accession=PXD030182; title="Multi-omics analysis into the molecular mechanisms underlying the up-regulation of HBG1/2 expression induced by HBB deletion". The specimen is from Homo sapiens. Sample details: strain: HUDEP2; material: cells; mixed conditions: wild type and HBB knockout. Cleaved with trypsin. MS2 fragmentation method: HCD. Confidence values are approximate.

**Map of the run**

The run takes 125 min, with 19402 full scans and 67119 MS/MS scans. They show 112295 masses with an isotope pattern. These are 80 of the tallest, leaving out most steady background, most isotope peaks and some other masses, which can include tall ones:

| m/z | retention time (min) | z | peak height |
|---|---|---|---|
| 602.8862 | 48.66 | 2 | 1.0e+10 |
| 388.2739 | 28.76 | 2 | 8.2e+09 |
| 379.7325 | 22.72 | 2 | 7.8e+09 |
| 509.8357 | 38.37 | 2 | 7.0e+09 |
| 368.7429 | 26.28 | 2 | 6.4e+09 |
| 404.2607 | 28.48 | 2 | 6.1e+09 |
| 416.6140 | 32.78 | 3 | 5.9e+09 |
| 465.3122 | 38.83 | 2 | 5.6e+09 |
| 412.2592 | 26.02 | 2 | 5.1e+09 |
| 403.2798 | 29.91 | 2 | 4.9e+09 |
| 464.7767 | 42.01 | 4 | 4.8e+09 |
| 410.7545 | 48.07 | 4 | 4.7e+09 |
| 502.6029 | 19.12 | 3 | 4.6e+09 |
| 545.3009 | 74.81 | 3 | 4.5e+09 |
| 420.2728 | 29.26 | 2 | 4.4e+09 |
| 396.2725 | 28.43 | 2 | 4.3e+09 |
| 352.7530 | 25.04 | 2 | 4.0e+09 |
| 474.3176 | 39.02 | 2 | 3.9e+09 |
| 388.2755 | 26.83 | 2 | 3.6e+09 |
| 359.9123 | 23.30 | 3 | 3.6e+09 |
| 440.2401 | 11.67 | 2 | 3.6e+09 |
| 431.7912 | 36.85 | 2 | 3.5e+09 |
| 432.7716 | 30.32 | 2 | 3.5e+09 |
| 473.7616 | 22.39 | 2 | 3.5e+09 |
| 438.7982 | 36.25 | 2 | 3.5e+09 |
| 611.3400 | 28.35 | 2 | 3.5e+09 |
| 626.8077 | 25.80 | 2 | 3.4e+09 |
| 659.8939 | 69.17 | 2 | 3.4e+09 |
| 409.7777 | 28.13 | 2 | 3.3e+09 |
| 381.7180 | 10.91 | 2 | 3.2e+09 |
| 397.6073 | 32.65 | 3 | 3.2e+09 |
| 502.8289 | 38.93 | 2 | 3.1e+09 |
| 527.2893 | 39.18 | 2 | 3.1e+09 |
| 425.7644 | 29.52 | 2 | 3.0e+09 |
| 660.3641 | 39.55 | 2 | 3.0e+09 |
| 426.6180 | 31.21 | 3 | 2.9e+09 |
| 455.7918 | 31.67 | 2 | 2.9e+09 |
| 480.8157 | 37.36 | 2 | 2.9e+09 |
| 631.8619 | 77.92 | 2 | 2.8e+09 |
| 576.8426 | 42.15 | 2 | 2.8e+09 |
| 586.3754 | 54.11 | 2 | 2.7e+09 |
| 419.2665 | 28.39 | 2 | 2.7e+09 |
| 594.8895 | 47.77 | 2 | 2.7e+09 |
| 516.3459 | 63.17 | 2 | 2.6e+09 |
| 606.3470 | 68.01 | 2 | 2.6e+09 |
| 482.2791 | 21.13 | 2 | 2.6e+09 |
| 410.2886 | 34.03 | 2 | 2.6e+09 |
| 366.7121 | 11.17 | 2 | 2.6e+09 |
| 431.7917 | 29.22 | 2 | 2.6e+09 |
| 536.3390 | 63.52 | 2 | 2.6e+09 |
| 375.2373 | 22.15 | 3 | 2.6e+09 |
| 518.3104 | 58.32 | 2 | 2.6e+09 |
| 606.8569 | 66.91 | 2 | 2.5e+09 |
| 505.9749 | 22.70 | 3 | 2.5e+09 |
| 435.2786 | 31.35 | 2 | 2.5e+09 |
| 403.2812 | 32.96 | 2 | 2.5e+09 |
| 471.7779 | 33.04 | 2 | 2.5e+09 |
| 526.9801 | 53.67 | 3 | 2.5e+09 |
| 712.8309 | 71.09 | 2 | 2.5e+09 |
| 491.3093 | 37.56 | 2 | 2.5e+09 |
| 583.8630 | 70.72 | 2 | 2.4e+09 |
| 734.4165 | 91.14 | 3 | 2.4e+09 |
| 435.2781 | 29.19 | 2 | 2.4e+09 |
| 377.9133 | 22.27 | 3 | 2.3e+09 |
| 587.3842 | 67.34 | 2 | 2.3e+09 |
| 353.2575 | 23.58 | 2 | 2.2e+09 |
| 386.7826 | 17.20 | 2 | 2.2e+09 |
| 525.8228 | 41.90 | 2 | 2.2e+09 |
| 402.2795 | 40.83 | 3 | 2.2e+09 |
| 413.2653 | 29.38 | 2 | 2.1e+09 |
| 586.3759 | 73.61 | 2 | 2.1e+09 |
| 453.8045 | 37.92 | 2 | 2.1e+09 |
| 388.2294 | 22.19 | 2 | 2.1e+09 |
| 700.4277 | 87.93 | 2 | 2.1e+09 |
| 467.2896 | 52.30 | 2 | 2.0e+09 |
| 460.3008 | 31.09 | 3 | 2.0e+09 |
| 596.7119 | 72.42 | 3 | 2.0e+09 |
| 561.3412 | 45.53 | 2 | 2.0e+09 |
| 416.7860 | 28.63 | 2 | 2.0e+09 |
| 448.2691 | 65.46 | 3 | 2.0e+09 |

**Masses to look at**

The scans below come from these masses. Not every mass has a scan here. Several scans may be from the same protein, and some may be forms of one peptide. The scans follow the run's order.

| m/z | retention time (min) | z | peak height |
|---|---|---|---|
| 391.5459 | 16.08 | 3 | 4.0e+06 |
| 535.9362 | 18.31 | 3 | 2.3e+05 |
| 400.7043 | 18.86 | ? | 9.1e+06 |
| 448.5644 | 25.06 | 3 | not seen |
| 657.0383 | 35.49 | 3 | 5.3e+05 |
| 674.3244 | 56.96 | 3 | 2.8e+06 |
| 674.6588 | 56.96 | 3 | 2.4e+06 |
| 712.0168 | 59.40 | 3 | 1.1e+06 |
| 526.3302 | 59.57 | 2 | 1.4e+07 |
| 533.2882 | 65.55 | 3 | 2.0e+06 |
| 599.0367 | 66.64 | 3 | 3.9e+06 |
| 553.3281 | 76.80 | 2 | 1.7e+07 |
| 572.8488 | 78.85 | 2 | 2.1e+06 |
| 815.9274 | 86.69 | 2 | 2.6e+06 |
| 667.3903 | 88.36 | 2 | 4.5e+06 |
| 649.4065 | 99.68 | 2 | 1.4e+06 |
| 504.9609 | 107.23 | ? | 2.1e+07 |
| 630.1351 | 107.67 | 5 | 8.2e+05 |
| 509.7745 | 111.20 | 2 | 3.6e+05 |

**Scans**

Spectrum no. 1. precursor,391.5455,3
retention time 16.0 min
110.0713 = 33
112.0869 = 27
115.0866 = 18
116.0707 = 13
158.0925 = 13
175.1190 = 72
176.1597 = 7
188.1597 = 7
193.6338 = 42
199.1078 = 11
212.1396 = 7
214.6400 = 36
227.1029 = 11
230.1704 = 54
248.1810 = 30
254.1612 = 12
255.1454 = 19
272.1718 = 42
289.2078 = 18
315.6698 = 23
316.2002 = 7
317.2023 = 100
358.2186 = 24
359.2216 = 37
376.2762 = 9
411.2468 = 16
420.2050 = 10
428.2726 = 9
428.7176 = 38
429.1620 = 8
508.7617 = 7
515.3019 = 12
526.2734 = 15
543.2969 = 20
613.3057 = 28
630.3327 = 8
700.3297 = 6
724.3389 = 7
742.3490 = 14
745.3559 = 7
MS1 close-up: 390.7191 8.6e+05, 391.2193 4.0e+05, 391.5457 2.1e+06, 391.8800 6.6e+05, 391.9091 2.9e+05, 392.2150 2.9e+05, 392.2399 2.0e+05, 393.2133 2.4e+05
Plausible peptides: {"(tmt)-SPESDRPR": 0.99}
Source protein: RNA-binding protein 15 (RBM15, Q96T37)
Annotation: imm. R-NH3 at 112.0869, y1-NH3 at 158.0925, y1 at 175.1190, internal PE-CO at 199.1078, y3 2+ at 214.6400, internal PE at 227.1029, whole tag at 230.1704, y2-H2O at 254.1612, y2-NH3 at 255.1454, y2 at 272.1718, a1 at 289.2078, y5 2+ at 315.6698, b1 at 317.2023, y3-NH3 at 411.2468, y7-NH3 2+ at 420.2050, y3 at 428.2726, y7 2+ at 428.7176, internal PESD at 429.1620, a3 at 515.3019, y4-NH3 at 526.2734, b3 at 543.2969, y5-NH3 at 613.3057, b4 at 630.3327, y6-NH3 at 742.3490, b5 at 745.3559

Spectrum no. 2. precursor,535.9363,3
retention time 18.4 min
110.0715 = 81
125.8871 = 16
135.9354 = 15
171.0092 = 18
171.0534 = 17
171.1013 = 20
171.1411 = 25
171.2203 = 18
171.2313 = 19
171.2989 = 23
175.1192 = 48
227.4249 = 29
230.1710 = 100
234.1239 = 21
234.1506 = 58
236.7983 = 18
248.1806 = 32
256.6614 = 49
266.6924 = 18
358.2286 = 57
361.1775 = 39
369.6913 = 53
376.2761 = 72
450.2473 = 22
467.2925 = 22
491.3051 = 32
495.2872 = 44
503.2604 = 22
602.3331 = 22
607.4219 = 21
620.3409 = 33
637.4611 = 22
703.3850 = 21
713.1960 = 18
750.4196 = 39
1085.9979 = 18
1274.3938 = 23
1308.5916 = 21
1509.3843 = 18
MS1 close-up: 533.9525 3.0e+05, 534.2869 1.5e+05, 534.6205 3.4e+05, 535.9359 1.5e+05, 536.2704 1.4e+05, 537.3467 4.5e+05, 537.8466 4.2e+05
Plausible peptides: unassigned

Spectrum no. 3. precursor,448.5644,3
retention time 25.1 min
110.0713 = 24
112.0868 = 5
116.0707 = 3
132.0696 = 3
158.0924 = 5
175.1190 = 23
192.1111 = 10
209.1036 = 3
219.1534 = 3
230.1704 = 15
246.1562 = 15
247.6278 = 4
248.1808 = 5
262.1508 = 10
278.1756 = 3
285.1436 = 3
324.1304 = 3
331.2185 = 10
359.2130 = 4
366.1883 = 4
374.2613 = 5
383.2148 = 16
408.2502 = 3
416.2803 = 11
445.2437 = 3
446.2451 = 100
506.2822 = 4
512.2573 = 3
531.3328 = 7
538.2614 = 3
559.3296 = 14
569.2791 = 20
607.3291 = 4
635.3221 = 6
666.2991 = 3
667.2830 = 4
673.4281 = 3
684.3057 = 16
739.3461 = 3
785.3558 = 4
Plausible peptides: {"(tmt)-TDLTN(deam)GEHAR": 0.99}
Source protein: Brefeldin A-inhibited guanine nucleotide-exchange protein 2 (ARFGEF2, Q9Y6D5)
Annotation: imm. H at 110.0713, imm. R-NH3 at 112.0868, y1-NH3 at 158.0924, y1 at 175.1190, y3 2+ at 192.1111, internal HA at 209.1036, whole tag at 230.1704, y2 at 246.1562, y4-H2O 2+ at 247.6278, y5 2+ at 285.1436, internal GEH at 324.1304, b1 at 331.2185, y3-NH3 at 366.1883, y3 at 383.2148, b2 at 446.2451, y4 at 512.2573, a3 at 531.3328, b3 at 559.3296, y5 at 569.2791, y6-H2O at 666.2991, y6-NH3 at 667.2830, y6 at 684.3057, y7 at 785.3558

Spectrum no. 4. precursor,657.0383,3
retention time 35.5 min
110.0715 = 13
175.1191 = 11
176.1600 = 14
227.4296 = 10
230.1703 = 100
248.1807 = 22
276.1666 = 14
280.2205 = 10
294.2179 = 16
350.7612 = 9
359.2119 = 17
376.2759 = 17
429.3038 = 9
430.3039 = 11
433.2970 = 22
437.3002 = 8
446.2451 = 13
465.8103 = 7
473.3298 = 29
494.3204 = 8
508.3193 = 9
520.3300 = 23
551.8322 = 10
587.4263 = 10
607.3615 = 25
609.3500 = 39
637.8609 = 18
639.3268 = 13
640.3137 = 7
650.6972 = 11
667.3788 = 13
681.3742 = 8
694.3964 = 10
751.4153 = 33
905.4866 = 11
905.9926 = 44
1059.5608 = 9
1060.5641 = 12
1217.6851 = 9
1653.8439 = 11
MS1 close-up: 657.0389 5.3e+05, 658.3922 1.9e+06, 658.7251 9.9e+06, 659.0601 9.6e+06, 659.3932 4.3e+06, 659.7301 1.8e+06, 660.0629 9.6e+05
Plausible peptides: {"(tmt)-K(tmt)LGGSGGSN(deam)GSSSGK(tmt) with an M+1 precursor": 0.90}
Source protein: RNA-binding protein 15 (RBM15, Q96T37)
Annotation: whole tag at 230.1703, b1 2+ at 294.2179, b2 2+ at 350.7612, y1 at 376.2759, y2 at 433.2970, b7 2+ at 508.3193, y3 at 520.3300, b8 2+ at 551.8322, b1 at 587.4263, y4 at 607.3615, b9 2+ at 609.3500, b10 2+ at 637.8609, prec-H2O 3+ at 650.6972, b11 2+ at 681.3742, y5 at 694.3964, y6 at 751.4153, b9 at 1217.6851

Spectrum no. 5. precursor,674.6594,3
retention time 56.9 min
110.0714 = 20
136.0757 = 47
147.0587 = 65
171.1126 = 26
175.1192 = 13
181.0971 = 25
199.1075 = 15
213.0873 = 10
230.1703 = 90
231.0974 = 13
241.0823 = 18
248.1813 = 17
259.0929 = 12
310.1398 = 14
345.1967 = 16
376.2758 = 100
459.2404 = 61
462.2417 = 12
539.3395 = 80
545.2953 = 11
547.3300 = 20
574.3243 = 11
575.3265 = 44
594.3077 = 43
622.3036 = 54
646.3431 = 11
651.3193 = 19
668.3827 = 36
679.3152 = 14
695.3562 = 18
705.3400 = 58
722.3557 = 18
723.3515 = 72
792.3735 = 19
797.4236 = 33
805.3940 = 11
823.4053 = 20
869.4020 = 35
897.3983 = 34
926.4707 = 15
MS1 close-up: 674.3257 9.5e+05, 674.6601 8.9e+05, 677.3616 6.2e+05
Plausible peptides: {"[+229.1629]-DNYTC[+71.0371]PTEEEYK[+229.1629] with an M+1 precursor": 0.90}
Source protein: Geranylgeranyl pyrophosphate synthase (GGPS1, O95749)
Annotation: imm. Y at 136.0757, internal PT-CO at 171.1126, internal PT-H2O at 181.0971, internal PT at 199.1075, internal TE-H2O at 213.0873, whole tag at 230.1703, internal TE at 231.0974, internal EE-H2O at 241.0823, internal EE at 259.0929, b1 at 345.1967, y1 at 376.2758, b2 at 459.2404, y2 at 539.3395, a3 at 594.3077, b3 at 622.3036, y3 at 668.3827, a4 at 695.3562, b4-H2O at 705.3400, b4 at 723.3515, y4 at 797.4236, a5 at 869.4020, b5 at 897.3983, y5 at 926.4707

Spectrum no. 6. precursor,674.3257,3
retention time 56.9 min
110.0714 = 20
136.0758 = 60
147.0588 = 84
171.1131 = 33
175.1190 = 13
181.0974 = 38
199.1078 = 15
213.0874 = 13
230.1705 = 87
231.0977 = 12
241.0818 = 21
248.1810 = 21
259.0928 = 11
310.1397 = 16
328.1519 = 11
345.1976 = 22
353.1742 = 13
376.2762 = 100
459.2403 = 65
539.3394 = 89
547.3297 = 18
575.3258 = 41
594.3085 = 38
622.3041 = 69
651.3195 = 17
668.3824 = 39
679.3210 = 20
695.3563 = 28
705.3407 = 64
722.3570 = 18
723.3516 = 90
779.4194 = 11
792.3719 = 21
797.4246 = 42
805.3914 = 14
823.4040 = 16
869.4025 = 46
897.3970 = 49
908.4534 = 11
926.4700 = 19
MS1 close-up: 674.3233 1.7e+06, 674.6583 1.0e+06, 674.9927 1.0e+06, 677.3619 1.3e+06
Plausible peptides: {"[+229.1629]-DNYTC[+71.0371]PTEEEYK[+229.1629]": 0.90}
Source protein: Geranylgeranyl pyrophosphate synthase (GGPS1, O95749)
Annotation: imm. Y at 136.0758, internal PT-CO at 171.1131, internal PT-H2O at 181.0974, internal PT at 199.1078, internal TE-H2O at 213.0874, whole tag at 230.1705, internal TE at 231.0977, internal EE-H2O at 241.0818, internal EE at 259.0928, internal PTE-H2O at 310.1397, internal PTE at 328.1519, b1 at 345.1976, y1 at 376.2762, b2 at 459.2403, y2 at 539.3394, a3 at 594.3085, b3 at 622.3041, y3 at 668.3824, a4 at 695.3563, b4-H2O at 705.3407, b4 at 723.3516, y4-H2O at 779.4194, y4 at 797.4246, a5 at 869.4025, b5 at 897.3970, y5-H2O at 908.4534, y5 at 926.4700

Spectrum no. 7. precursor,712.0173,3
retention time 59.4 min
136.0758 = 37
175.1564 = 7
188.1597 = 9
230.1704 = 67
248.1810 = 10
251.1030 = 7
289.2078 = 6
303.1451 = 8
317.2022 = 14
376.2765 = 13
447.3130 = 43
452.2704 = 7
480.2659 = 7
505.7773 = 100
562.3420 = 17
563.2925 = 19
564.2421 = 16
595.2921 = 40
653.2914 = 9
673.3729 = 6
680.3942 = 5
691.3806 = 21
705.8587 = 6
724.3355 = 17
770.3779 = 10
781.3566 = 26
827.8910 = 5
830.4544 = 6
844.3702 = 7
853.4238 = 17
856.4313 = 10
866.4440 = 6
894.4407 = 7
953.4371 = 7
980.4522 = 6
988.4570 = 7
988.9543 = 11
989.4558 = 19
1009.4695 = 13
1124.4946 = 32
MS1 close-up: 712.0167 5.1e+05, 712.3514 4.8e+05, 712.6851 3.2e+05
Plausible peptides: {"(tmt)-SYDEGLDDYREDAK(tmt)": 0.99}
Source protein: Rho GTPase-activating protein 21 (ARHGAP21, Q5T5U3)
Annotation: imm. Y at 136.0758, whole tag at 230.1704, a1 at 289.2078, b1 at 317.2022, y1 at 376.2765, y2 at 447.3130, a2 at 452.2704, b2 at 480.2659, y6 2+ at 505.7773, y3 at 562.3420, y7 2+ at 563.2925, internal DYRE at 564.2421, b3 at 595.2921, y4-H2O at 673.3729, y4 at 691.3806, y10 2+ at 705.8587, b4 at 724.3355, y11 2+ at 770.3779, b5 at 781.3566, y12 2+ at 827.8910, y5-NH3 at 830.4544, b12 2+ at 844.3702, a6 at 866.4440, b6 at 894.4407, b7 at 1009.4695, b8 at 1124.4946

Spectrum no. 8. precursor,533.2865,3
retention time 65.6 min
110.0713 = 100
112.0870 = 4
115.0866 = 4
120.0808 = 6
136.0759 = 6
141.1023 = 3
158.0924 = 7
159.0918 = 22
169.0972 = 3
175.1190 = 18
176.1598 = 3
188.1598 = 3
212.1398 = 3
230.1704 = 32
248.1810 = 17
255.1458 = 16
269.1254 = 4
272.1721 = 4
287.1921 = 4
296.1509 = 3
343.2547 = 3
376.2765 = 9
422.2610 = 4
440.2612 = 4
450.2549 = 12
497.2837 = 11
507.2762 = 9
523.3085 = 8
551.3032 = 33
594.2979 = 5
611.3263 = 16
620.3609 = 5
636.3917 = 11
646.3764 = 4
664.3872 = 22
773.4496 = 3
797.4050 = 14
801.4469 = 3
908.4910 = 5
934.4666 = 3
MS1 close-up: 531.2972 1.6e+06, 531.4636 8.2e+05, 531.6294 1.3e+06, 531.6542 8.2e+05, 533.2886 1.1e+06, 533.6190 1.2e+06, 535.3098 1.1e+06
Plausible peptides: {"(tmt)-GYTIHWNGPAPR": 0.99}
Source protein: Cell surface hyaluronidase CEMIP2 (CEMIP2, Q9UHN6)
Annotation: imm. H at 110.0713, imm. R-NH3 at 112.0870, imm. Y at 136.0759, internal PA-CO at 141.1023, y1-NH3 at 158.0924, imm. W at 159.0918, internal PA at 169.0972, y1 at 175.1190, whole tag at 230.1704, y2-NH3 at 255.1458, internal NGP at 269.1254, y2 at 272.1721, b1 at 287.1921, a2 at 422.2610, y4 at 440.2612, b2 at 450.2549, y5 at 497.2837, a3 at 523.3085, b3 at 551.3032, y6-NH3 at 594.2979, y6 at 611.3263, a4 at 636.3917, b4-H2O at 646.3764, b4 at 664.3872, a5 at 773.4496, y7 at 797.4050, b5 at 801.4469, y8 at 934.4666

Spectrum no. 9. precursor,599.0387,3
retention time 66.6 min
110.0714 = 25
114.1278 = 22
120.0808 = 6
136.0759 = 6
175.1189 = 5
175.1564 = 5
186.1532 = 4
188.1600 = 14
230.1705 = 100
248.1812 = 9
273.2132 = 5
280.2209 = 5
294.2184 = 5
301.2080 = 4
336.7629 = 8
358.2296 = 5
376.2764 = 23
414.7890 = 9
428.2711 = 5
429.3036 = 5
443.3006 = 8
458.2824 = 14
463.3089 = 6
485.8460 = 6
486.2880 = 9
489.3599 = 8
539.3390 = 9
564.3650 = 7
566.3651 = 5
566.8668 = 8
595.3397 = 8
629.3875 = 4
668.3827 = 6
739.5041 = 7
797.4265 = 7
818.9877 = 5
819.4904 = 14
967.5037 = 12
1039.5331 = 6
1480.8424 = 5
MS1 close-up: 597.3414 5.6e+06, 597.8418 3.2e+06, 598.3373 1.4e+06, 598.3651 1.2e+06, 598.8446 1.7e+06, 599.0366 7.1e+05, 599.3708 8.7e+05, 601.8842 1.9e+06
Plausible peptides: {"(tmt)-K(tmt)IQGIEEYK(tmt)": 0.99}
Source protein: Cytoplasmic dynein 1 light intermediate chain 1 (DYNC1LI1, Q9Y6G9)
Annotation: imm. Y at 136.0759, whole tag at 230.1705, b1 2+ at 294.2184, y1 at 376.2764, b3 2+ at 414.7890, b4 2+ at 443.3006, y2 at 539.3390, b6 2+ at 564.3650, y3 at 668.3827, y4 at 797.4265

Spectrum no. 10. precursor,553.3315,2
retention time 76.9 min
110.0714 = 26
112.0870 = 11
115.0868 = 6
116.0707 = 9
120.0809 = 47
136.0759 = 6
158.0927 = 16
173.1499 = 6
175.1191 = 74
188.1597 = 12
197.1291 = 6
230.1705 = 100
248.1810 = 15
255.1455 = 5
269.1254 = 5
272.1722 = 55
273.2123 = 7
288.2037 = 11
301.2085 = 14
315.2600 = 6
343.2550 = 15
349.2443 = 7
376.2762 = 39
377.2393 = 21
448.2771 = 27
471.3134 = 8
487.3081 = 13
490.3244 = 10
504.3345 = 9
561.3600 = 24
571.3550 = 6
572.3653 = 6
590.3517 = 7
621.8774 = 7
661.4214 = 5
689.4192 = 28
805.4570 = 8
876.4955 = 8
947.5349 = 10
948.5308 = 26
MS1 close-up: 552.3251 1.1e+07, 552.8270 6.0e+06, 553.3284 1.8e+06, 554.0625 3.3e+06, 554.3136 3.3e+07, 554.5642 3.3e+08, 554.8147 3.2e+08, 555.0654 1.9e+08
Plausible peptides: {"(tmt)-AFLQLER": 0.75}
Source protein: Testis-specific Y-encoded-like protein 4 (TSPYL4, Q9UJ04), if the peptide is right
Annotation: imm. R-NH3 at 112.0870, imm. F at 120.0809, y1-NH3 at 158.0927, y1 at 175.1191, whole tag at 230.1705, a1 at 273.2123, b1 at 301.2085, b2 at 448.2771, b3 at 561.3600, a4 at 661.4214, b4 at 689.4192, y6 at 805.4570

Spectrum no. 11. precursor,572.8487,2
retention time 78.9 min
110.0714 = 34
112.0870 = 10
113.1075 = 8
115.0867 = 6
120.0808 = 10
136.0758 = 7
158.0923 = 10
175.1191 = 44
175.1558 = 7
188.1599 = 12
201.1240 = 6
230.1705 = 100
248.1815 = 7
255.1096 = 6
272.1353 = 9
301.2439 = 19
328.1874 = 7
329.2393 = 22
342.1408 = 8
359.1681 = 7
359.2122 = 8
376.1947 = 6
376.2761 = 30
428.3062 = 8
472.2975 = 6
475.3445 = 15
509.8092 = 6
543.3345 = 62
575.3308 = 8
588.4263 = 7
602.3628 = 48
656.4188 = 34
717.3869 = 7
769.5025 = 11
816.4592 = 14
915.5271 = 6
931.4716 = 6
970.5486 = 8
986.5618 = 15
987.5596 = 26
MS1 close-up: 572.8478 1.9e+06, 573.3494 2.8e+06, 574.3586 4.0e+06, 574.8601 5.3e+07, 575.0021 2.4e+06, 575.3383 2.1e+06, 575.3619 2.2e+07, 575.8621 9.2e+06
Plausible peptides: {"(tmt)-VVDLLSNR": 0.99}
Source protein: Rho GTPase-activating protein 21 (ARHGAP21, Q5T5U3)
Annotation: imm. R-NH3 at 112.0870, y1-NH3 at 158.0923, y1 at 175.1191, internal LS at 201.1240, whole tag at 230.1705, y2-NH3 at 272.1353, a1 at 301.2439, internal VDL at 328.1874, b1 at 329.2393, y3-NH3 at 359.1681, y3 at 376.1947, b2 at 428.3062, b3 at 543.3345, y5 at 602.3628, b4 at 656.4188, y6 at 717.3869, b5 at 769.5025, y7 at 816.4592

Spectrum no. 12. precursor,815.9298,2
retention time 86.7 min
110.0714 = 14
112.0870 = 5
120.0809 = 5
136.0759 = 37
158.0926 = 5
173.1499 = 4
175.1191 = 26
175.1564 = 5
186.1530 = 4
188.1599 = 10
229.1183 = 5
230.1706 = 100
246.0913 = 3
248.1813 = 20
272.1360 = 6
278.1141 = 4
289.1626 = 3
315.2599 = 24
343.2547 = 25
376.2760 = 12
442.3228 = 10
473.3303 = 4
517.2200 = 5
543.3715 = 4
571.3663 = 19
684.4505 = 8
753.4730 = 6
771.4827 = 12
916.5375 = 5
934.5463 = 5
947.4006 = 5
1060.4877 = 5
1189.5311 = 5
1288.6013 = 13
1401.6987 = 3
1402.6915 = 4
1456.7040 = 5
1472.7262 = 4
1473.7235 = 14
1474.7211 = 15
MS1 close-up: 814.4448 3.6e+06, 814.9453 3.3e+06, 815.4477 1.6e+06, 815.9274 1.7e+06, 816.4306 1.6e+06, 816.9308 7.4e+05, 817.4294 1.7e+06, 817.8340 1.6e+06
Plausible peptides: {"(tmt)-IVEISYYNMNR": 0.99}
Source protein: Brefeldin A-inhibited guanine nucleotide-exchange protein 2 (ARFGEF2, Q9Y6D5)
Annotation: imm. R-NH3 at 112.0870, imm. Y at 136.0759, y1-NH3 at 158.0926, y1 at 175.1191, internal VE at 229.1183, whole tag at 230.1706, internal NM at 246.0913, y2-NH3 at 272.1360, internal YN at 278.1141, y2 at 289.1626, a1 at 315.2599, b1 at 343.2547, b2 at 442.3228, y4-NH3 at 517.2200, a3 at 543.3715, b3 at 571.3663, b4 at 684.4505, b5-H2O at 753.4730, b5 at 771.4827, b6-H2O at 916.5375, b6 at 934.5463, y7 at 947.4006, y8 at 1060.4877, y9 at 1189.5311, y10 at 1288.6013

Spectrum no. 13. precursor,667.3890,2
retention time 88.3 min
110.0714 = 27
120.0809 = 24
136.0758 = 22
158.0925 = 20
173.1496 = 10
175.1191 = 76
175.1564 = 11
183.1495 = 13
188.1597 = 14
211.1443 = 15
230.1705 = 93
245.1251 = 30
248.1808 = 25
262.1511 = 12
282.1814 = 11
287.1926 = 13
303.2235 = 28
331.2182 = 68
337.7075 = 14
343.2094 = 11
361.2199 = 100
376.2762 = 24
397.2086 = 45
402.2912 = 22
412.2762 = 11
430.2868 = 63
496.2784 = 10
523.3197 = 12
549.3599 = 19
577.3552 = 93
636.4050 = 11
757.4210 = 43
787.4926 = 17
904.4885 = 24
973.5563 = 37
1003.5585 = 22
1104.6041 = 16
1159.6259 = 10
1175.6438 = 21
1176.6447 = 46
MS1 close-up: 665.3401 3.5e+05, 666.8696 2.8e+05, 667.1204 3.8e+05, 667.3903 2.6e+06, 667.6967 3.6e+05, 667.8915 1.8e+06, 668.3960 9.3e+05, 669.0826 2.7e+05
Plausible peptides: {"(tmt)-TVFPLADVSR": 0.99}
Source protein: Cell surface hyaluronidase CEMIP2 (CEMIP2, Q9UHN6)
Annotation: imm. F at 120.0809, y1-NH3 at 158.0925, y1 at 175.1191, internal PL-CO at 183.1495, internal PL at 211.1443, whole tag at 230.1705, y2-NH3 at 245.1251, y2 at 262.1511, internal PLA at 282.1814, a1 at 303.2235, b1 at 331.2182, y3-H2O at 343.2094, y3 at 361.2199, internal PLAD at 397.2086, a2 at 402.2912, b2-H2O at 412.2762, b2 at 430.2868, internal PLADV at 496.2784, a3 at 549.3599, b3 at 577.3552, y7 at 757.4210, b5 at 787.4926, y8 at 904.4885, b7 at 973.5563, y9 at 1003.5585

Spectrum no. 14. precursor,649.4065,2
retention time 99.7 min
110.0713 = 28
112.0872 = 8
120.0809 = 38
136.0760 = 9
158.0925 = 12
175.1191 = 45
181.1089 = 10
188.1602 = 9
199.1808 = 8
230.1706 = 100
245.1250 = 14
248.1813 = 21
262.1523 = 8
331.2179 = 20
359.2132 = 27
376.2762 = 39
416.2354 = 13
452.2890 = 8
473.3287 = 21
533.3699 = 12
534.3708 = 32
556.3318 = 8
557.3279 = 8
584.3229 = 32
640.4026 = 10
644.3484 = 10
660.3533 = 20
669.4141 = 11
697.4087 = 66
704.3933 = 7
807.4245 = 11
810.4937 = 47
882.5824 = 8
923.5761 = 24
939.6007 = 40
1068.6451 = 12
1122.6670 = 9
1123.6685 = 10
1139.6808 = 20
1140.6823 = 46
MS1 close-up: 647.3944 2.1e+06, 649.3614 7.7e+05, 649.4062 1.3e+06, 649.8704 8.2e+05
Plausible peptides: {"(tmt)-EGPALLLLSR": 0.99}
Source protein: Armadillo repeat-containing protein 5 (ARMC5, Q96C12)
Annotation: imm. R-NH3 at 112.0872, y1-NH3 at 158.0925, y1 at 175.1191, whole tag at 230.1706, y2-NH3 at 245.1250, y2 at 262.1523, a1 at 331.2179, b1 at 359.2132, b2 at 416.2354, a4 at 556.3318, b4 at 584.3229, prec-H2O 2+ at 640.4026, a5 at 669.4141, b5 at 697.4087, b6 at 810.4937, y8 at 882.5824, b7 at 923.5761, y9 at 939.6007

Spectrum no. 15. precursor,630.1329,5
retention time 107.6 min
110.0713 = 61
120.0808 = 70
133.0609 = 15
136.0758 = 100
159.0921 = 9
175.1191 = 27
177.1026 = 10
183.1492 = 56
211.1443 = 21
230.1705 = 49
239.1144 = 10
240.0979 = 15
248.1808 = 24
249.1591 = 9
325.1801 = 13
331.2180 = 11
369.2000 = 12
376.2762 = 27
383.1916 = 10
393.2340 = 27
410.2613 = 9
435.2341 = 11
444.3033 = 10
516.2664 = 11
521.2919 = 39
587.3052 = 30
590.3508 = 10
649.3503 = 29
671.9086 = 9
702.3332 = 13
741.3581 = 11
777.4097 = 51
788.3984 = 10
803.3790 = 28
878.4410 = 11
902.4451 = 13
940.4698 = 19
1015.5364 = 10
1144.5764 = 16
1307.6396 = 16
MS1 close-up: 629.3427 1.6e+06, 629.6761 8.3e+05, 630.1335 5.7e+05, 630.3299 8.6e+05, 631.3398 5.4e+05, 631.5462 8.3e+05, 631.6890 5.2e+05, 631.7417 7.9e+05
Plausible peptides: {"(tmt)-YQQQYLQPLPLTHYELVTDAFGHR": 0.99}
Source protein: RNA-binding protein 15 (RBM15, Q96T37)
Annotation: imm. H at 110.0713, imm. F at 120.0808, imm. Y at 136.0758, y1 at 175.1191, internal PL-CO at 183.1492, internal PL at 211.1443, whole tag at 230.1705, internal TH at 239.1144, y3 at 369.2000, b1 at 393.2340, y4 at 516.2664, b2 at 521.2919, y5 at 587.3052, b3 at 649.3503, y6 at 702.3332, internal PLTHYE at 741.3581, b4 at 777.4097, y7 at 803.3790, y15 2+ at 878.4410, y8 at 902.4451, b5 at 940.4698, y9 at 1015.5364, y10 at 1144.5764, y11 at 1307.6396

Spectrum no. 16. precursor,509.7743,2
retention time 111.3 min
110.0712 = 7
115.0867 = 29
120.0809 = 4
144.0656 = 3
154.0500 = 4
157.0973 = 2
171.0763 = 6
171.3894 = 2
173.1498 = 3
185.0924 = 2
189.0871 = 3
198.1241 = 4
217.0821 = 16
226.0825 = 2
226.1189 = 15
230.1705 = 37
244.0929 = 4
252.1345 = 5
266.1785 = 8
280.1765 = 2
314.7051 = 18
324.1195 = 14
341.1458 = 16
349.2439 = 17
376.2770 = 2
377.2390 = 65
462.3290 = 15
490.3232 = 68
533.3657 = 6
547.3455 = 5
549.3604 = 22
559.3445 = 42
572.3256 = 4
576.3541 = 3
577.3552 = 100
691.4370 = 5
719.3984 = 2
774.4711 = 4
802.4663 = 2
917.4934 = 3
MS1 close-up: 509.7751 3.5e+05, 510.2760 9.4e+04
Plausible peptides: {"(ac)-SGLDGGNK(tmt)": 0.40}
Source protein: Testis-specific Y-encoded-like protein 4 (TSPYL4, Q9UJ04), if the peptide is right
Annotation: whole tag at 230.1705, y1 at 376.2770, y2 at 490.3232, y3 at 547.3455, y5 at 719.3984

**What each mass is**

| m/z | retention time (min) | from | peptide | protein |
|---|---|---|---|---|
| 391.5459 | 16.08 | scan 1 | (tmt)-SPESDRPR | RBM15 |
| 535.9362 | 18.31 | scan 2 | unassigned | - |
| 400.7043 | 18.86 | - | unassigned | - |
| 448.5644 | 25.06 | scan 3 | (tmt)-TDLTN(deam)GEHAR | ARFGEF2 |
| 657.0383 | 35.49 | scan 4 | (tmt)-K(tmt)LGGSGGSN(deam)GSSSGK(tmt) with an M+1 precursor | RBM15 |
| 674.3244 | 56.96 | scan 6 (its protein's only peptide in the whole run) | [+229.1629]-DNYTC[+71.0371]PTEEEYK[+229.1629] | GGPS1 (rests on one peptide) |
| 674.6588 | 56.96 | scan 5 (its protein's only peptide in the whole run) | [+229.1629]-DNYTC[+71.0371]PTEEEYK[+229.1629] with an M+1 precursor | GGPS1 (rests on one peptide) |
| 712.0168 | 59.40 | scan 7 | (tmt)-SYDEGLDDYREDAK(tmt) | ARHGAP21 |
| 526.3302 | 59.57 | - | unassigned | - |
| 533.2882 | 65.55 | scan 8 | (tmt)-GYTIHWNGPAPR | CEMIP2 |
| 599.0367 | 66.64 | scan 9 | (tmt)-K(tmt)IQGIEEYK(tmt) | DYNC1LI1 |
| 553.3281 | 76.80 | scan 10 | (tmt)-AFLQLER (uncertain) | TSPYL4, if the peptide is right |
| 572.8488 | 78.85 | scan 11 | (tmt)-VVDLLSNR | ARHGAP21 |
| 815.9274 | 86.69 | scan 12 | (tmt)-IVEISYYNMNR | ARFGEF2 |
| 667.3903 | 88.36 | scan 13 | (tmt)-TVFPLADVSR | CEMIP2 |
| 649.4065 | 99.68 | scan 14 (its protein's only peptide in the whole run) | (tmt)-EGPALLLLSR | ARMC5 (rests on one peptide) |
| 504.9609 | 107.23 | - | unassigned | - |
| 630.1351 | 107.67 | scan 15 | (tmt)-YQQQYLQPLPLTHYELVTDAFGHR | RBM15 |
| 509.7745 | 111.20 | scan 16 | (ac)-SGLDGGNK(tmt) (only a guess) | TSPYL4, if the peptide is right |

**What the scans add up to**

- Scans 1, 4 and 15: 3 peptides of RNA-binding protein 15 (RBM15, Q96T37). These scans cover residues 73-87, 533-556 and 656-663 of its 977 residues.
- Scans 3 and 12: 2 peptides of Brefeldin A-inhibited guanine nucleotide-exchange protein 2 (ARFGEF2, Q9Y6D5). These scans cover residues 248-257 and 1116-1126 of its 1785 residues.
- Scans 7 and 11: 2 peptides of Rho GTPase-activating protein 21 (ARHGAP21, Q5T5U3). These scans cover residues 281-288 and 881-894 of its 1958 residues.
- Scans 8 and 13: 2 peptides of Cell surface hyaluronidase CEMIP2 (CEMIP2, Q9UHN6). These scans cover residues 1043-1054 and 1263-1272 of its 1383 residues.